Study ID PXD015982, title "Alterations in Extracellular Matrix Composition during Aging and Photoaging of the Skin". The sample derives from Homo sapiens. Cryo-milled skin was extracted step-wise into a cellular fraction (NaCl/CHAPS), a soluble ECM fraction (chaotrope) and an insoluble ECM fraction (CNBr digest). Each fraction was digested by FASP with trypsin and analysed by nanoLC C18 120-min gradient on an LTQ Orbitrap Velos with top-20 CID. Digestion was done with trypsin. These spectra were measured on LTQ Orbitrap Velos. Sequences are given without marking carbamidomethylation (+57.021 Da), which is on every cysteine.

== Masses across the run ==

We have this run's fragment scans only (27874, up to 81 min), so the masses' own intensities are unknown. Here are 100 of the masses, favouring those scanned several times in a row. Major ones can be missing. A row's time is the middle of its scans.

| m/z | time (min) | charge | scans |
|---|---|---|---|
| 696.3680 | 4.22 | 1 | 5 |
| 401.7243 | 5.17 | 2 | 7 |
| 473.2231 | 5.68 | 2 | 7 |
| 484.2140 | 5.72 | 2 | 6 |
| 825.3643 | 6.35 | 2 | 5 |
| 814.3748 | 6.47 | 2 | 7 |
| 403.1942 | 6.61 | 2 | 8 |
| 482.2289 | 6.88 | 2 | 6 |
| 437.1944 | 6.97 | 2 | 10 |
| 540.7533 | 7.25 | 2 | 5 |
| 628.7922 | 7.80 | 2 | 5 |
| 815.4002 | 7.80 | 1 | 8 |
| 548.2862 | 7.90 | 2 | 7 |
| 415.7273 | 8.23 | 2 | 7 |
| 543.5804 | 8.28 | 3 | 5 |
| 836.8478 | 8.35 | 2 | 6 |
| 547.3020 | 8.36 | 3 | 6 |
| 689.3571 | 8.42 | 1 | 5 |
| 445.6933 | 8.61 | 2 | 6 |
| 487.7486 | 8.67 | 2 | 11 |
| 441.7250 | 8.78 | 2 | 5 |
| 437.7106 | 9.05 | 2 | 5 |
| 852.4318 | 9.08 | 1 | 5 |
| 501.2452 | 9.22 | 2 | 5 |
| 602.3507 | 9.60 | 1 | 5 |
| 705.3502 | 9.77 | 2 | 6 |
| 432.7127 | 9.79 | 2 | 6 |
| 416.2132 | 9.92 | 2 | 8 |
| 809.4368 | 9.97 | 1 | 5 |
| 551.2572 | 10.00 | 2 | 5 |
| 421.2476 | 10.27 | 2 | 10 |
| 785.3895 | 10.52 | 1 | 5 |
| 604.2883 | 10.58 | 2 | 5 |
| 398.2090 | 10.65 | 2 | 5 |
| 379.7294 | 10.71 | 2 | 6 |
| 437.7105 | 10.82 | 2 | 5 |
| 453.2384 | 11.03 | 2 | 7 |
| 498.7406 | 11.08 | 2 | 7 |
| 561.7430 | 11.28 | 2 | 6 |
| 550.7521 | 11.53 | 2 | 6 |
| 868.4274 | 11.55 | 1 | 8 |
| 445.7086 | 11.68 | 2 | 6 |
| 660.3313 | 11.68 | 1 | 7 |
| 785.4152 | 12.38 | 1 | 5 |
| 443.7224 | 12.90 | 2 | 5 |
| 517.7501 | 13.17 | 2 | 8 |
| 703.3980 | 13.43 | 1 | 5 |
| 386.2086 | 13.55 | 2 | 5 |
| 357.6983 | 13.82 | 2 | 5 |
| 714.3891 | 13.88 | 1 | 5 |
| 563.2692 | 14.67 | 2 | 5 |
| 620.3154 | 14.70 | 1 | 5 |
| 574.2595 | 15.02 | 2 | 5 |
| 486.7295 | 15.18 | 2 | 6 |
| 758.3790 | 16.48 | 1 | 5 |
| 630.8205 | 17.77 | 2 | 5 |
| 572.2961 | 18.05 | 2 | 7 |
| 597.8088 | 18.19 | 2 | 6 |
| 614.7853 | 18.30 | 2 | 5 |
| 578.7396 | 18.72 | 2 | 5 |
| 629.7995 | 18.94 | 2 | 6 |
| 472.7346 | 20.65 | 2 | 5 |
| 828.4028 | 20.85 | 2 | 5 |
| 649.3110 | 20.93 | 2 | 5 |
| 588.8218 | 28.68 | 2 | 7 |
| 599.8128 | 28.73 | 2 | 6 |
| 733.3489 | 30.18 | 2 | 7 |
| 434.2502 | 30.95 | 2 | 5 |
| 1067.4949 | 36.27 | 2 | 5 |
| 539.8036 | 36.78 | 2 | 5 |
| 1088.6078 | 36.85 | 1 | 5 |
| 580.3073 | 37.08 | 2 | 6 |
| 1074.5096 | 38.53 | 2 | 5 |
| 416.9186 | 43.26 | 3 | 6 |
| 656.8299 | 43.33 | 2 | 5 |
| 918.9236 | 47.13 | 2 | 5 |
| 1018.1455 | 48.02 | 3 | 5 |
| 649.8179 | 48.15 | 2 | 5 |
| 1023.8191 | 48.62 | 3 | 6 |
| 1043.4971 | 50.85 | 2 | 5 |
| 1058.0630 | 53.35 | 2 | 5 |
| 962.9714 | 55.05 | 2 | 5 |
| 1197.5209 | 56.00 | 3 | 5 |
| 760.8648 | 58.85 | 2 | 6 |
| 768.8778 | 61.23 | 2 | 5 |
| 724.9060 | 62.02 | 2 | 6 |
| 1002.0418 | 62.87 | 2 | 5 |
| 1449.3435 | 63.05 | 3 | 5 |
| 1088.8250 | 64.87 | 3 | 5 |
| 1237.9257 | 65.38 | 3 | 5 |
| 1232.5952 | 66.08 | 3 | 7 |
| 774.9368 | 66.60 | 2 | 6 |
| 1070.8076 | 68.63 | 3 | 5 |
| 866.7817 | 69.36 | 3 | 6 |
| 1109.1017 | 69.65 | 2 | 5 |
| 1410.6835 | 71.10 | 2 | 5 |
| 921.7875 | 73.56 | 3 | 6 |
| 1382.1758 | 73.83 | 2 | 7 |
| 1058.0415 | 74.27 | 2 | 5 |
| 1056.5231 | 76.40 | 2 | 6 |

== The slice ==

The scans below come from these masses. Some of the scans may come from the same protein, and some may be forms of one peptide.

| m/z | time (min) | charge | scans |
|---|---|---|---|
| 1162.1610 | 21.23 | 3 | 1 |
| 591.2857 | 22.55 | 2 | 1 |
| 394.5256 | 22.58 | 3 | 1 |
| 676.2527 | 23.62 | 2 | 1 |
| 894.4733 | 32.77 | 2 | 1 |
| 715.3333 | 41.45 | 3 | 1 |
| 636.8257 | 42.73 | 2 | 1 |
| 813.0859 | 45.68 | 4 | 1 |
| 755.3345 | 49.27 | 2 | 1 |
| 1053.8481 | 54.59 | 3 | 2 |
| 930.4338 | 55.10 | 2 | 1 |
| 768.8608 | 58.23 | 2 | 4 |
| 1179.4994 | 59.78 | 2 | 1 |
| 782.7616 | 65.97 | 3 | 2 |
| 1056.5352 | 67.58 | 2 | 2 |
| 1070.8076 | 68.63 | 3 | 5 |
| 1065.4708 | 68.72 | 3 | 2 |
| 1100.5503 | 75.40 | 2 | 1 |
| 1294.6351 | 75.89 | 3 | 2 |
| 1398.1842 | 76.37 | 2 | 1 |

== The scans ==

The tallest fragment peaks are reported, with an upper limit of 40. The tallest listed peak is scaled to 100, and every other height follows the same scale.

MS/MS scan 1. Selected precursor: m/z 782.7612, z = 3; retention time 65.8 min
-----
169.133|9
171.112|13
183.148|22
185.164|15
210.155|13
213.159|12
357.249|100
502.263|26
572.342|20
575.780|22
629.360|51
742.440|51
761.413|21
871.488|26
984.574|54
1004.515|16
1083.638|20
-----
Interpreted peaks: 171.112 int. GL, 185.164 int. IV-CO, 213.159 int. IV, 357.249 y3+, 502.263 b9++, 572.342 y5+, 575.780 b10++, 629.360 y6+, 742.440 y7+, 761.413 b7+, 871.488 y8+, 984.574 y9+, 1083.638 y10+
Candidate: KVTFN(deam)GLNQM(ox)IVIELGTNPLK [fairly confident]
Protein: Decorin (DCN, P07585)

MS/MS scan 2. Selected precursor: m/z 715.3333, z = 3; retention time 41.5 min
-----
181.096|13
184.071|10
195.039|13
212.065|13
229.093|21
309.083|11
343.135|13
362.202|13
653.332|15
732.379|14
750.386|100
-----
Interpreted peaks: 212.065 b2-NH3+, 229.093 b2+, 343.135 b3+, 362.202 y3+, 653.332 y6+, 732.379 y7-H2O+, 750.386 y7+
Candidate: NNNISVVGSSDFCPPGHNTK [fairly confident]
Protein: Decorin (DCN, P07585)

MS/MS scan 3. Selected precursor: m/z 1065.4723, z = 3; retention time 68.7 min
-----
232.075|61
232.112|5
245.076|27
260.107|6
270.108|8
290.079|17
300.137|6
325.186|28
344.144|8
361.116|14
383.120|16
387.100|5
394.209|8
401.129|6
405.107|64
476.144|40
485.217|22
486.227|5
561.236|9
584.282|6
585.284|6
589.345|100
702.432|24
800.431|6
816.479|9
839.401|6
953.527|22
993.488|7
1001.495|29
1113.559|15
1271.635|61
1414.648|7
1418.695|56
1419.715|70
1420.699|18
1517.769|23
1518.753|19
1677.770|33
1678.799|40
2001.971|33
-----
Interpreted peaks: 232.075 b2+, 232.112 int. CV-CO, 245.076 int. ED, 260.107 int. CV, 290.079 int. CE, 325.186 int. LPN, 344.144 int. DID, 361.116 b3+, 405.107 int. CED, 476.144 b4+, 485.217 int. PNIC, 584.282 int. PNICV, 589.345 y5+, 702.432 y6+, 816.479 y7+, 839.401 y14++, 953.527 y8+, 1001.495 y17++, 1113.559 y9+, 1271.635 y11+, 1418.695 y12+, 1517.769 y13+, 2001.971 y17+
Candidate: ACEDIDECSLPNICVFGTCHNLPGLFR [confident]
Protein: Fibrillin-1 (FBN1, P35555)

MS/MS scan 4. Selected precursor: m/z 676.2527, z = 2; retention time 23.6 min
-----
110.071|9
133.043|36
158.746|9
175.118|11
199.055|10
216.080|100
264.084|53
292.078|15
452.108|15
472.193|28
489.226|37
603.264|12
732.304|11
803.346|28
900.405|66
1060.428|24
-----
Interpreted peaks: 133.043 a1+, 175.118 y1+, 264.084 a2+, 292.078 b2+, 452.108 b3+, 472.193 y4-NH3+, 489.226 y4+, 603.264 y5+, 732.304 y6+, 803.346 y7+, 900.405 y8+, 1060.428 y9+
Candidate: CMCPAENPGCR [confident]
Protein: Fibulin-5 (FBLN5, Q9UBX5)

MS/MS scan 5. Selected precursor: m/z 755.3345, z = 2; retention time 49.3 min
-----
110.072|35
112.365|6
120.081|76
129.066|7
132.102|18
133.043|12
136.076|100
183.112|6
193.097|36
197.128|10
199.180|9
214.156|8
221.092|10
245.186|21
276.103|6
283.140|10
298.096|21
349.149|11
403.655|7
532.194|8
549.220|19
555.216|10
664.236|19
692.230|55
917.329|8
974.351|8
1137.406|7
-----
Interpreted peaks: 110.072 immonium H, 120.081 immonium F, 132.102 y1+, 133.043 immonium C(cam), 136.076 immonium Y, 193.097 int. GY-CO, 221.092 int. GY, 245.186 y2+, 283.140 int. PQG, 298.096 int. CH, 349.149 int. QGY, 532.194 b4+, 692.230 b5+, 917.329 b7+, 974.351 b8+, 1137.406 b9+
Candidate: FSCHCPQGYQLL [confident]
Protein: EGF-containing fibulin-like extracellular matrix protein 2 (EFEMP2, O95967)

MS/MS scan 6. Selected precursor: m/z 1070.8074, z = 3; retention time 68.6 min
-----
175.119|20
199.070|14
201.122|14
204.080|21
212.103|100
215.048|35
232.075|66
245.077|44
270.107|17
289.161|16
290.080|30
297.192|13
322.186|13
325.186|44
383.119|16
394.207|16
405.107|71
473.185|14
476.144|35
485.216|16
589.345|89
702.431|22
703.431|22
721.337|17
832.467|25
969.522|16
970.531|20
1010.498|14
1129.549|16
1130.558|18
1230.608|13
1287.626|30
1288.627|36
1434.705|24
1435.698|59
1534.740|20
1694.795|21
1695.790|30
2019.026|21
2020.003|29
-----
Interpreted peaks: none
Candidate: not identified

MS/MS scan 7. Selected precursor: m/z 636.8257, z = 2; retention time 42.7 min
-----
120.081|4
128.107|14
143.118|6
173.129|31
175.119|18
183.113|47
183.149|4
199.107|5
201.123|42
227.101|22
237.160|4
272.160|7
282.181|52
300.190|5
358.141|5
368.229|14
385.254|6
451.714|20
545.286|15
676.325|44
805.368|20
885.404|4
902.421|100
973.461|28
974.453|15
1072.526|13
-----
Interpreted peaks: 173.129 a2+, 175.119 y1+, 183.113 b2-H2O+, 199.107 int. PE-CO, 201.123 b2+, 227.101 int. PE, 272.160 int. TVA, 282.181 b3-H2O+, 300.190 b3+, 358.141 int. PEM, 368.229 y3-NH3+, 385.254 y3+, 451.714 y7++, 545.286 y4+, 676.325 y5+, 805.368 y6+, 902.421 y7+, 973.461 y8+, 1072.526 y9+
Candidate: VTVAPEMCPIR [confident]
Protein: Fibrillin-1 (FBN1, P35555)

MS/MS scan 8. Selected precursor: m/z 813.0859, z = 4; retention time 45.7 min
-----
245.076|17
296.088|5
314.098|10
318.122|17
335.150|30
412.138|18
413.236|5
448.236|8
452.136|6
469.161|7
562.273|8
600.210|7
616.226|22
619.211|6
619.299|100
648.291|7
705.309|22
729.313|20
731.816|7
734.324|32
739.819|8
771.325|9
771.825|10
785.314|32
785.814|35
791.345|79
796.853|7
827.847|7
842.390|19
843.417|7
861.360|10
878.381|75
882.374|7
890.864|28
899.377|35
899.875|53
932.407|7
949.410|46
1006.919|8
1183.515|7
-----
Interpreted peaks: 245.076 int. DE, 318.122 y2-NH3+, 335.150 y2+, 412.138 b3+, 448.236 y3+, 452.136 b4-NH3+, 469.161 b4+, 562.273 y4+, 616.226 b5+, 619.299 y5+, 705.309 b12++, 729.313 b6+, 734.324 y6+, 785.314 b13++, 785.814 b13++ iso1, 791.345 y7+, 842.390 b7+, 861.360 y8-NH3+, 878.381 y8+, 890.864 b15-NH3++, 899.377 b15++, 899.875 b15++ iso1, 949.410 y9+
Candidate: CNHGFILSHNNDCIDVDECASGN(deam)GNLCR [confident]
Protein: Fibrillin-1 (FBN1, P35555)

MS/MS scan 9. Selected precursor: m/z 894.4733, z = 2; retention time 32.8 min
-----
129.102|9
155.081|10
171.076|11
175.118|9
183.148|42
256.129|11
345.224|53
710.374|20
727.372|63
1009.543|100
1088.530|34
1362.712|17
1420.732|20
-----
Interpreted peaks: 155.081 int. GP, 171.076 int. P(ox)G, 175.118 y1+, 256.129 b3+, 345.224 y3+, 710.374 y15++, 727.372 y7+, 1009.543 y10+, 1362.712 y14+
Candidate: TGPIGPQGAPGKP(ox)GPDGLR [doubtful]
Protein: Collagen alpha-1(V) chain (COL5A1, P20908), if the peptide is right

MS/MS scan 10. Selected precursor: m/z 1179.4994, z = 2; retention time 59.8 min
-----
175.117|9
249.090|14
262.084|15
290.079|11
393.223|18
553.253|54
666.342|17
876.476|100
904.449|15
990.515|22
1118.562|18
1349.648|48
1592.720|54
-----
Interpreted peaks: 175.117 y1+, 249.090 b2+, 262.084 int. TC, 290.079 int. CE, 393.223 y3+, 553.253 y4+, 666.342 y5+, 876.476 y7+, 990.515 y8+, 1118.562 y9+, 1349.648 y11+, 1592.720 y13+
Candidate: M(ox)TCEDINECAQNPLLCAFR [confident]
Protein: Fibrillin-1 (FBN1, P35555)

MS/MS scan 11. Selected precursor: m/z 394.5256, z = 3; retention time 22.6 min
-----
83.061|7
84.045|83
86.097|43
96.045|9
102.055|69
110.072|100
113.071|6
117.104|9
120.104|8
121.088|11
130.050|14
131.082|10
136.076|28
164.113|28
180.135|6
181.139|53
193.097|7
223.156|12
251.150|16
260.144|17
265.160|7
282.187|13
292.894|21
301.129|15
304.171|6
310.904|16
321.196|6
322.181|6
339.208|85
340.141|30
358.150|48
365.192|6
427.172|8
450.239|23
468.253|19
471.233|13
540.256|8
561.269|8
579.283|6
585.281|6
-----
Interpreted peaks: 84.045 immonium E-H2O, 86.097 immonium L/I, 102.055 immonium E, 110.072 immonium H, 136.076 immonium Y, 164.113 y1-NH3+, 181.139 y1+, 193.097 a2+, 223.156 int. HL-CO, 251.150 int. HL, 265.160 y2-NH3+, 282.187 y2+, 301.129 int. YH, 321.196 y3-H2O+, 322.181 y3-NH3+, 339.208 y3+, 340.141 b3-H2O+, 358.150 b3+, 365.192 int. HLN, 450.239 y4-H2O+, 468.253 y4+, 471.233 b4+, 579.283 y5-H2O+, 585.281 b5+
Candidate: GYHLNEEGTR(+6) [confident]
Protein: Fibulin-1 (FBLN1, P23142)

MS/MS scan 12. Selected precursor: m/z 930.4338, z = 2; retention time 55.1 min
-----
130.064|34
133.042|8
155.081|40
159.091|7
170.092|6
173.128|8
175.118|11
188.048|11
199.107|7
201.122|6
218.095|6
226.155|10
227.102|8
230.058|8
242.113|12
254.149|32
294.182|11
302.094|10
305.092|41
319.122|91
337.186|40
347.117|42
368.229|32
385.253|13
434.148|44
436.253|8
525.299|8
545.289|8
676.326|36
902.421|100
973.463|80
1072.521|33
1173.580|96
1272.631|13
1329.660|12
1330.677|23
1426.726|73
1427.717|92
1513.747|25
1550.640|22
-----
Against scan 7, the neutral mass is about 587.22 Da heavier. The peaks in common include scan 7's y1+, y3+, y4+, y5+, y7+, y8+ and y9+.
Interpreted peaks: 133.042 a1+, 155.081 int. PG, 159.091 immonium W, 173.128 int. VT-CO, 175.118 y1+, 199.107 int. PE-CO, 201.122 int. VT, 227.102 int. PE, 242.113 int. SPG, 254.149 int. PGV, 319.122 a2+, 347.117 b2+, 368.229 y3-NH3+, 385.253 y3+, 434.148 b3+, 525.299 int. PGVTVA, 545.289 y4+, 676.326 y5+, 902.421 y7+, 973.463 y8+, 1072.521 y9+, 1173.580 y10+, 1272.631 y11+, 1329.660 y12+, 1426.726 y13+, 1427.717 y13+ iso1, 1513.747 y14+
Candidate: CWSPGVTVAPEMCPIR [confident]
Protein: Fibrillin-1 (FBN1, P35555)

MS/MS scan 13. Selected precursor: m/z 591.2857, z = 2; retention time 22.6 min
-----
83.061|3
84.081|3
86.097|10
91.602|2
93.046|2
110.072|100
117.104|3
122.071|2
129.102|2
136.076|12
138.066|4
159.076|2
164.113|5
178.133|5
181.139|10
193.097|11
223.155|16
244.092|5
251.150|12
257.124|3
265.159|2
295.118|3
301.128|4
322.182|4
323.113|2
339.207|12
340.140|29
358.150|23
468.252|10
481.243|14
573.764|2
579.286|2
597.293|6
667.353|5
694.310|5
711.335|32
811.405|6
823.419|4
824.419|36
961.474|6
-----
The same neutral mass as scan 11, in a different charge state and at about the same time. Recurring here: that scan's b3+, y1+, y3+ and y4+.
Interpreted peaks: 86.097 immonium L/I, 110.072 immonium H, 136.076 immonium Y, 159.076 int. GT, 164.113 y1-NH3+, 181.139 y1+, 193.097 a2+, 223.155 int. HL-CO, 244.092 int. NE, 251.150 int. HL, 265.159 y2-NH3+, 301.128 int. YH, 322.182 y3-NH3+, 339.207 y3+, 340.140 b3-H2O+, 358.150 b3+, 468.252 y4+, 481.243 y8++, 579.286 y5-H2O+, 597.293 y5+, 694.310 y6-NH3+, 711.335 y6+, 824.419 y7+, 961.474 y8+
Candidate: GYHLNEEGTR(+6) [confident]
Protein: Fibulin-1 (FBLN1, P23142)

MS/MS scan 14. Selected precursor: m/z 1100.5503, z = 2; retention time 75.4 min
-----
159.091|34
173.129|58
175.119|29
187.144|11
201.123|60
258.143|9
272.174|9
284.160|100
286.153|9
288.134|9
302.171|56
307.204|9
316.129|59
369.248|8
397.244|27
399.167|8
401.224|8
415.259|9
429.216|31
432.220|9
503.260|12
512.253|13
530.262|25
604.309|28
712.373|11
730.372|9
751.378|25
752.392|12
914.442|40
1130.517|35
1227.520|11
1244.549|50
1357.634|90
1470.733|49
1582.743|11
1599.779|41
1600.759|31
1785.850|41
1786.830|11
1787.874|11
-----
Interpreted peaks: 159.091 immonium W, 173.129 a2+, 175.119 y1+, 201.123 b2+, 284.160 b3-H2O+, 286.153 y2-NH3+, 288.134 int. WE-CO, 302.171 b3+, 316.129 int. WE, 397.244 b4-H2O+, 415.259 b4+, 429.216 int. IWE, 432.220 y3+, 503.260 y4+, 530.262 int. TIWE, 604.309 y5+, 712.373 b6-H2O+, 730.372 b6+, 751.378 y6+, 914.442 y7+, 1130.517 y9+, 1227.520 y10-NH3+, 1244.549 y10+, 1357.634 y11+, 1470.733 y12+, 1582.743 y13-NH3+, 1599.779 y13+, 1785.850 y14+
Candidate: TVTIWEIINSEYFTAEQR [confident]
Protein: Plectin (PLEC, Q15149)

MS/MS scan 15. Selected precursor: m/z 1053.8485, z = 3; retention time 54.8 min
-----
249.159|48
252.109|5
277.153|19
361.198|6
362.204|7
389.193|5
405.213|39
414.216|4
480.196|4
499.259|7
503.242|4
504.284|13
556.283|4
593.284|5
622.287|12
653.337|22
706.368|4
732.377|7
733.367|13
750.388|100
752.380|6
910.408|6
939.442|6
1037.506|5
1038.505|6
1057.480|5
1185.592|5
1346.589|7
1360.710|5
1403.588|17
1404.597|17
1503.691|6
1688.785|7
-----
Against scan 2, this peptide measures about 1015.55 Da heavier. Recurring here: that scan's y3+, y6+ and y7+.
Interpreted peaks: 249.159 a2+, 252.109 int. HN, 277.153 b2+, 362.204 y3+, 389.193 int. PPGH, 405.213 b3+, 414.216 int. YLH, 480.196 int. HNNN, 499.259 y4+, 504.284 b4+, 556.283 y5+, 653.337 y6+, 732.377 y7-H2O+, 733.367 y7-NH3+, 750.388 y7+, 910.408 y8+, 1057.480 y9+, 1346.589 y12+, 1403.588 y13+, 1404.597 y13+ iso1, 1688.785 y16+
Candidate: YIQVVYLHNNNISVVGSSDFCPPGHNTK [fairly confident]
Protein: Decorin (DCN, P07585)

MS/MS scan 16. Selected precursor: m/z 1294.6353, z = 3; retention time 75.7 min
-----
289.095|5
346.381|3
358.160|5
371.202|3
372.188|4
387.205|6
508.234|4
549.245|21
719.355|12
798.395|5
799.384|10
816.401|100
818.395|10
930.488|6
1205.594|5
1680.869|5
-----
Interpreted peaks: 289.095 int. CQ, 358.160 int. LED, 371.202 y4-H2O+, 372.188 y4-NH3+, 387.205 b3+, 549.245 y5+, 719.355 y7+, 799.384 y8-NH3+, 816.401 y8+
Candidate: ILCPGGEGFRPNPITVILEDIDECQELPGLCQGGK [tentative]
Protein: Fibrillin-1 (FBN1, P35555), if the peptide is right

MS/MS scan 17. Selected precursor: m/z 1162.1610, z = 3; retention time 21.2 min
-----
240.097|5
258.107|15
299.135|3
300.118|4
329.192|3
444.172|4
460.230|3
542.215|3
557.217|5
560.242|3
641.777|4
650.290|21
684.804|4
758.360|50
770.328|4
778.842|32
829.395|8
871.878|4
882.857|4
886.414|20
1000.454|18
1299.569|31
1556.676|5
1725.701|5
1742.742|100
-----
Interpreted peaks: none
Candidate: no peptide assigned

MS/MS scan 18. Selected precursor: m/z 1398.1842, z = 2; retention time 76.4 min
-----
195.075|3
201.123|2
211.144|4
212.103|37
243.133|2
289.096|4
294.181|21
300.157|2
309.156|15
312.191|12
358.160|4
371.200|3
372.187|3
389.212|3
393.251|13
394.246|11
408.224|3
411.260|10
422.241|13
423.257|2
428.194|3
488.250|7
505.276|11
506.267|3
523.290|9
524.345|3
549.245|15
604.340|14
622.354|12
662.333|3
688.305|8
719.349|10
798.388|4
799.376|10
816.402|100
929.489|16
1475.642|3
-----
Interpreted peaks: 195.075 b2-NH3+, 201.123 int. TV, 211.144 int. PI, 212.103 b2+, 243.133 int. LE, 289.096 int. CQ, 294.181 int. PIT-H2O, 309.156 b3+, 312.191 int. PIT, 358.160 int. LED, 372.187 y4-NH3+, 389.212 y4+, 394.246 a4+, 411.260 int. PITV, 422.241 b4+, 428.194 int. PGLC, 505.276 b5-H2O+, 506.267 b5-NH3+, 523.290 b5+, 524.345 int. PITVI, 549.245 y5+, 604.340 b6-H2O+, 622.354 b6+, 662.333 y6+, 719.349 y7+, 799.376 y8-NH3+, 816.402 y8+, 929.489 y9+, 1475.642 y13+
Candidate: PNPITVILEDIDECQELPGLCQGGK [confident]
Protein: Fibrillin-1 (FBN1, P35555)

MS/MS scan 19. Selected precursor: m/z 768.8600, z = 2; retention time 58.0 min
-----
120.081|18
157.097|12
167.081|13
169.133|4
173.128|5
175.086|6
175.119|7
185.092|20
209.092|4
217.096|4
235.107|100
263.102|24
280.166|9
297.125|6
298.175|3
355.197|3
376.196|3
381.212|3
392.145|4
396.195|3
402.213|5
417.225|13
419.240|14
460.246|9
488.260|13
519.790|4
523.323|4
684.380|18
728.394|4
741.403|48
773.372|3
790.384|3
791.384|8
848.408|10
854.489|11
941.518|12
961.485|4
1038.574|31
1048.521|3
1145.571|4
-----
Interpreted peaks: 120.081 immonium F, 157.097 int. PS-CO, 167.081 int. PS-H2O, 175.119 y1+, 185.092 int. PS, 235.107 a2+, 263.102 b2+, 280.166 int. PSL-H2O, 298.175 int. PSL, 355.197 int. PSLG, 392.145 b3+, 396.195 y6++, 402.213 y3-NH3+, 419.240 y3+, 791.384 y6+, 848.408 y7+, 961.485 y8+, 1048.521 y9+, 1145.571 y10+
Candidate: DFEPSLGP(ox)VCPFR [leaning]
Protein: Decorin (DCN, P07585), if the peptide is right

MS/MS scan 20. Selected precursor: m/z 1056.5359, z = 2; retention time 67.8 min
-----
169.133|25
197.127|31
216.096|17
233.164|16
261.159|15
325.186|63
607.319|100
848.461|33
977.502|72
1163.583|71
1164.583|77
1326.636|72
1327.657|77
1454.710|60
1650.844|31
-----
Interpreted peaks: 169.133 int. PV-CO, 197.127 int. PV, 233.164 a2+, 261.159 b2+, 325.186 int. PVQ, 607.319 y5+, 848.461 y7+, 977.502 y8+, 1163.583 y9+, 1164.583 y9+ iso1, 1326.636 y10+, 1454.710 y11+
Candidate: LFSNPVQYWEIQPSTFR [confident]
Protein: Decorin (DCN, P07585)

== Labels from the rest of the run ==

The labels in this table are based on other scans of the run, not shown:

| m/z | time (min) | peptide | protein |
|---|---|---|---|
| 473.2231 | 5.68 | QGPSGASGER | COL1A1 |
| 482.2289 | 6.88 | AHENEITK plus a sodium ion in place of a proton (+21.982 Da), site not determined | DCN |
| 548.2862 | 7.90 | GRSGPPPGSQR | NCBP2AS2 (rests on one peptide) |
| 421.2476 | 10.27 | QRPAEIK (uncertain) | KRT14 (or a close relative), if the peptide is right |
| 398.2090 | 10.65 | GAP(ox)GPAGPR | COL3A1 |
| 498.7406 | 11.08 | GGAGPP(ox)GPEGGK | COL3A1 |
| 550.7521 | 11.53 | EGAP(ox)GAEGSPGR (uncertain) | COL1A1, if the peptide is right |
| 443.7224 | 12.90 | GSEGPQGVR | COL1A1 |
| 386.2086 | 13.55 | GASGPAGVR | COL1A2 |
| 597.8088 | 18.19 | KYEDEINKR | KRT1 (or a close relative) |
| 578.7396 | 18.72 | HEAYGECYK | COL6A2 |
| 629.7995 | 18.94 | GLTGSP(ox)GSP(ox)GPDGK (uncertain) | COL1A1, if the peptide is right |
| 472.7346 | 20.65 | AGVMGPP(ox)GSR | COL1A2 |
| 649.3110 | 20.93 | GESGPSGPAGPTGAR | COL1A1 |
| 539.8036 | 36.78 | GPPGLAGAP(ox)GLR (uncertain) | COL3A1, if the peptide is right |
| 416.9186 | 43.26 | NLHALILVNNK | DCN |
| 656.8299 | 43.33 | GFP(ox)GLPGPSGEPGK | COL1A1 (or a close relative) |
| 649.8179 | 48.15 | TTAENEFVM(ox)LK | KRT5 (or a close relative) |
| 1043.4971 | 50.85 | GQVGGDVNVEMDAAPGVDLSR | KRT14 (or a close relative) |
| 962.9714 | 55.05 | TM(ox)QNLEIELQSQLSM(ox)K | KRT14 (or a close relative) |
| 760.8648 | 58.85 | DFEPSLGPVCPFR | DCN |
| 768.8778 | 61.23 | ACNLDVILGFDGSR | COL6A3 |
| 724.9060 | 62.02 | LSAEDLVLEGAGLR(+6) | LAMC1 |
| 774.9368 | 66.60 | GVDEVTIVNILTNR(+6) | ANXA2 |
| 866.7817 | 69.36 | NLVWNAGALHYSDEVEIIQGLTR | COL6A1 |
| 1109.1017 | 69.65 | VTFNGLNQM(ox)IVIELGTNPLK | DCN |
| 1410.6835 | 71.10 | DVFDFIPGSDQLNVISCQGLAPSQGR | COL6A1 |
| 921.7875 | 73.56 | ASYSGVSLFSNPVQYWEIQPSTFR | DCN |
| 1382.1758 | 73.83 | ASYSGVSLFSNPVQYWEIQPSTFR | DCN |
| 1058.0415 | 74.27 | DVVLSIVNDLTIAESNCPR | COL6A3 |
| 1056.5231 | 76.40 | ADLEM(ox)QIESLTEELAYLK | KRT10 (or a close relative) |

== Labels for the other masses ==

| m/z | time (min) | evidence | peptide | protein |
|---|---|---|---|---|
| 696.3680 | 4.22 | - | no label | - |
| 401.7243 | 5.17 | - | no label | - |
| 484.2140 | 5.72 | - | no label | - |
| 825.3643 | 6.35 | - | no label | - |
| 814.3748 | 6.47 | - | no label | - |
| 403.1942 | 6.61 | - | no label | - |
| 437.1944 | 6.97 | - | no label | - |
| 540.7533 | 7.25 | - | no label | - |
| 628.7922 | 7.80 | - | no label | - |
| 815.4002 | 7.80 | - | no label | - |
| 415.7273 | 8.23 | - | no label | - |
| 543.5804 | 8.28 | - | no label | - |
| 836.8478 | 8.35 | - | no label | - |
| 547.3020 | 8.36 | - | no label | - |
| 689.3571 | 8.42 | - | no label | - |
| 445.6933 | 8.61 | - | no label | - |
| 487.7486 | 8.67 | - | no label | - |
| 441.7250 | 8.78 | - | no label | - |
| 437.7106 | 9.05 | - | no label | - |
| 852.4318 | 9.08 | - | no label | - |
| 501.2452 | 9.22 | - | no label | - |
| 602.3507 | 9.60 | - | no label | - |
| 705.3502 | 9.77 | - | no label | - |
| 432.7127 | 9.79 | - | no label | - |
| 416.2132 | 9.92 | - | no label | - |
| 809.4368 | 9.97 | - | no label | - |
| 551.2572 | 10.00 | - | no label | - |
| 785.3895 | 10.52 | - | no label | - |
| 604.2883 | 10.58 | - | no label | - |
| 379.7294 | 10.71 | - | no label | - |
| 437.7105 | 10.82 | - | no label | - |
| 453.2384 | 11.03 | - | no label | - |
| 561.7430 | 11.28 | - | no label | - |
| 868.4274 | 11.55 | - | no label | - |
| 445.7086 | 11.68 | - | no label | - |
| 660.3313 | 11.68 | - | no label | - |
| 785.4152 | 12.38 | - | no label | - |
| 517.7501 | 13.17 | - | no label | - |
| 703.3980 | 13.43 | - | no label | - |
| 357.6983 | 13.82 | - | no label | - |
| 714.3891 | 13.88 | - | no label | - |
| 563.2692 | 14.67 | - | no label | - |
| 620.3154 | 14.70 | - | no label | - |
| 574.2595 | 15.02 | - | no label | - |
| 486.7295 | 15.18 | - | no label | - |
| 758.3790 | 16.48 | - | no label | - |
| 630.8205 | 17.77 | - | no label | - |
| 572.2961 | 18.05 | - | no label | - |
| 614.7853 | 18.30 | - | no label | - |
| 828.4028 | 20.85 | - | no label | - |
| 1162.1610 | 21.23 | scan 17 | no label | - |
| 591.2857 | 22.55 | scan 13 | GYHLNEEGTR(+6) | FBLN1 |
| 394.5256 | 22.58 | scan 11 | GYHLNEEGTR(+6) | FBLN1 |
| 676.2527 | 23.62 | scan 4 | CMCPAENPGCR | FBLN5 |
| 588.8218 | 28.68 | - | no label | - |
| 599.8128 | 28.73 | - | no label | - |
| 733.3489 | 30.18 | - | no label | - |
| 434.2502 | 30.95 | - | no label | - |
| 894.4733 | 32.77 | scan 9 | TGPIGPQGAPGKP(ox)GPDGLR (only a guess) | COL5A1, if the peptide is right |
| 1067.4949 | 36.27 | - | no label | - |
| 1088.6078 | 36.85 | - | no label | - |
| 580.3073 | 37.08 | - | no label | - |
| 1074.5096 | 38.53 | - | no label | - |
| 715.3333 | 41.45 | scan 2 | NNNISVVGSSDFCPPGHNTK | DCN |
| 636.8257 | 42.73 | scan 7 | VTVAPEMCPIR | FBN1 |
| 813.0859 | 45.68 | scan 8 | CNHGFILSHNNDCIDVDECASGN(deam)GNLCR | FBN1 |
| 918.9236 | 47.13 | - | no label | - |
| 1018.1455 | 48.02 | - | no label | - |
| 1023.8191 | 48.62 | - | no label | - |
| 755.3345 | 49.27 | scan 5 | FSCHCPQGYQLL | EFEMP2 |
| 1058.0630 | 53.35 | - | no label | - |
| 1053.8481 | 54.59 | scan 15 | YIQVVYLHNNNISVVGSSDFCPPGHNTK | DCN |
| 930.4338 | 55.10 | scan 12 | CWSPGVTVAPEMCPIR | FBN1 |
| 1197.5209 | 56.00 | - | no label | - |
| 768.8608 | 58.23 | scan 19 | DFEPSLGP(ox)VCPFR (uncertain) | DCN, if the peptide is right |
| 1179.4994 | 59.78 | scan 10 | M(ox)TCEDINECAQNPLLCAFR | FBN1 |
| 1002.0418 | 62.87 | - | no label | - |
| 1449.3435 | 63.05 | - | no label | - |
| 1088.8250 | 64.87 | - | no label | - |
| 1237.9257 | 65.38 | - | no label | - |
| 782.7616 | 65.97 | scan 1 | KVTFN(deam)GLNQM(ox)IVIELGTNPLK | DCN |
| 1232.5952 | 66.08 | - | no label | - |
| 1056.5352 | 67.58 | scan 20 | LFSNPVQYWEIQPSTFR | DCN |
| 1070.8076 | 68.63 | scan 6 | no label | - |
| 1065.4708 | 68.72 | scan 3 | ACEDIDECSLPNICVFGTCHNLPGLFR | FBN1 |
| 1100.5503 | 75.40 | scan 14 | TVTIWEIINSEYFTAEQR | PLEC |
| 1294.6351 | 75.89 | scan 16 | ILCPGGEGFRPNPITVILEDIDECQELPGLCQGGK (uncertain) | FBN1, if the peptide is right |
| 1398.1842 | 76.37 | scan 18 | PNPITVILEDIDECQELPGLCQGGK | FBN1 |

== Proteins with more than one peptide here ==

- Scans 1, 2, 15 and 20: 4 peptides of Decorin (DCN, P07585). These scans cover residues 167-187, 293-320 and 329-345 of its 359 residues. Scan 19 may belong here too.
- Scans 3, 7, 8, 10, 12 and 18: 6 peptides of Fibrillin-1 (FBN1, P35555). These scans cover residues 365-380, 1443-1469, 1597-1621, 1916-1943 and 2202-2220 of its 2871 residues. Scan 16 may belong here too.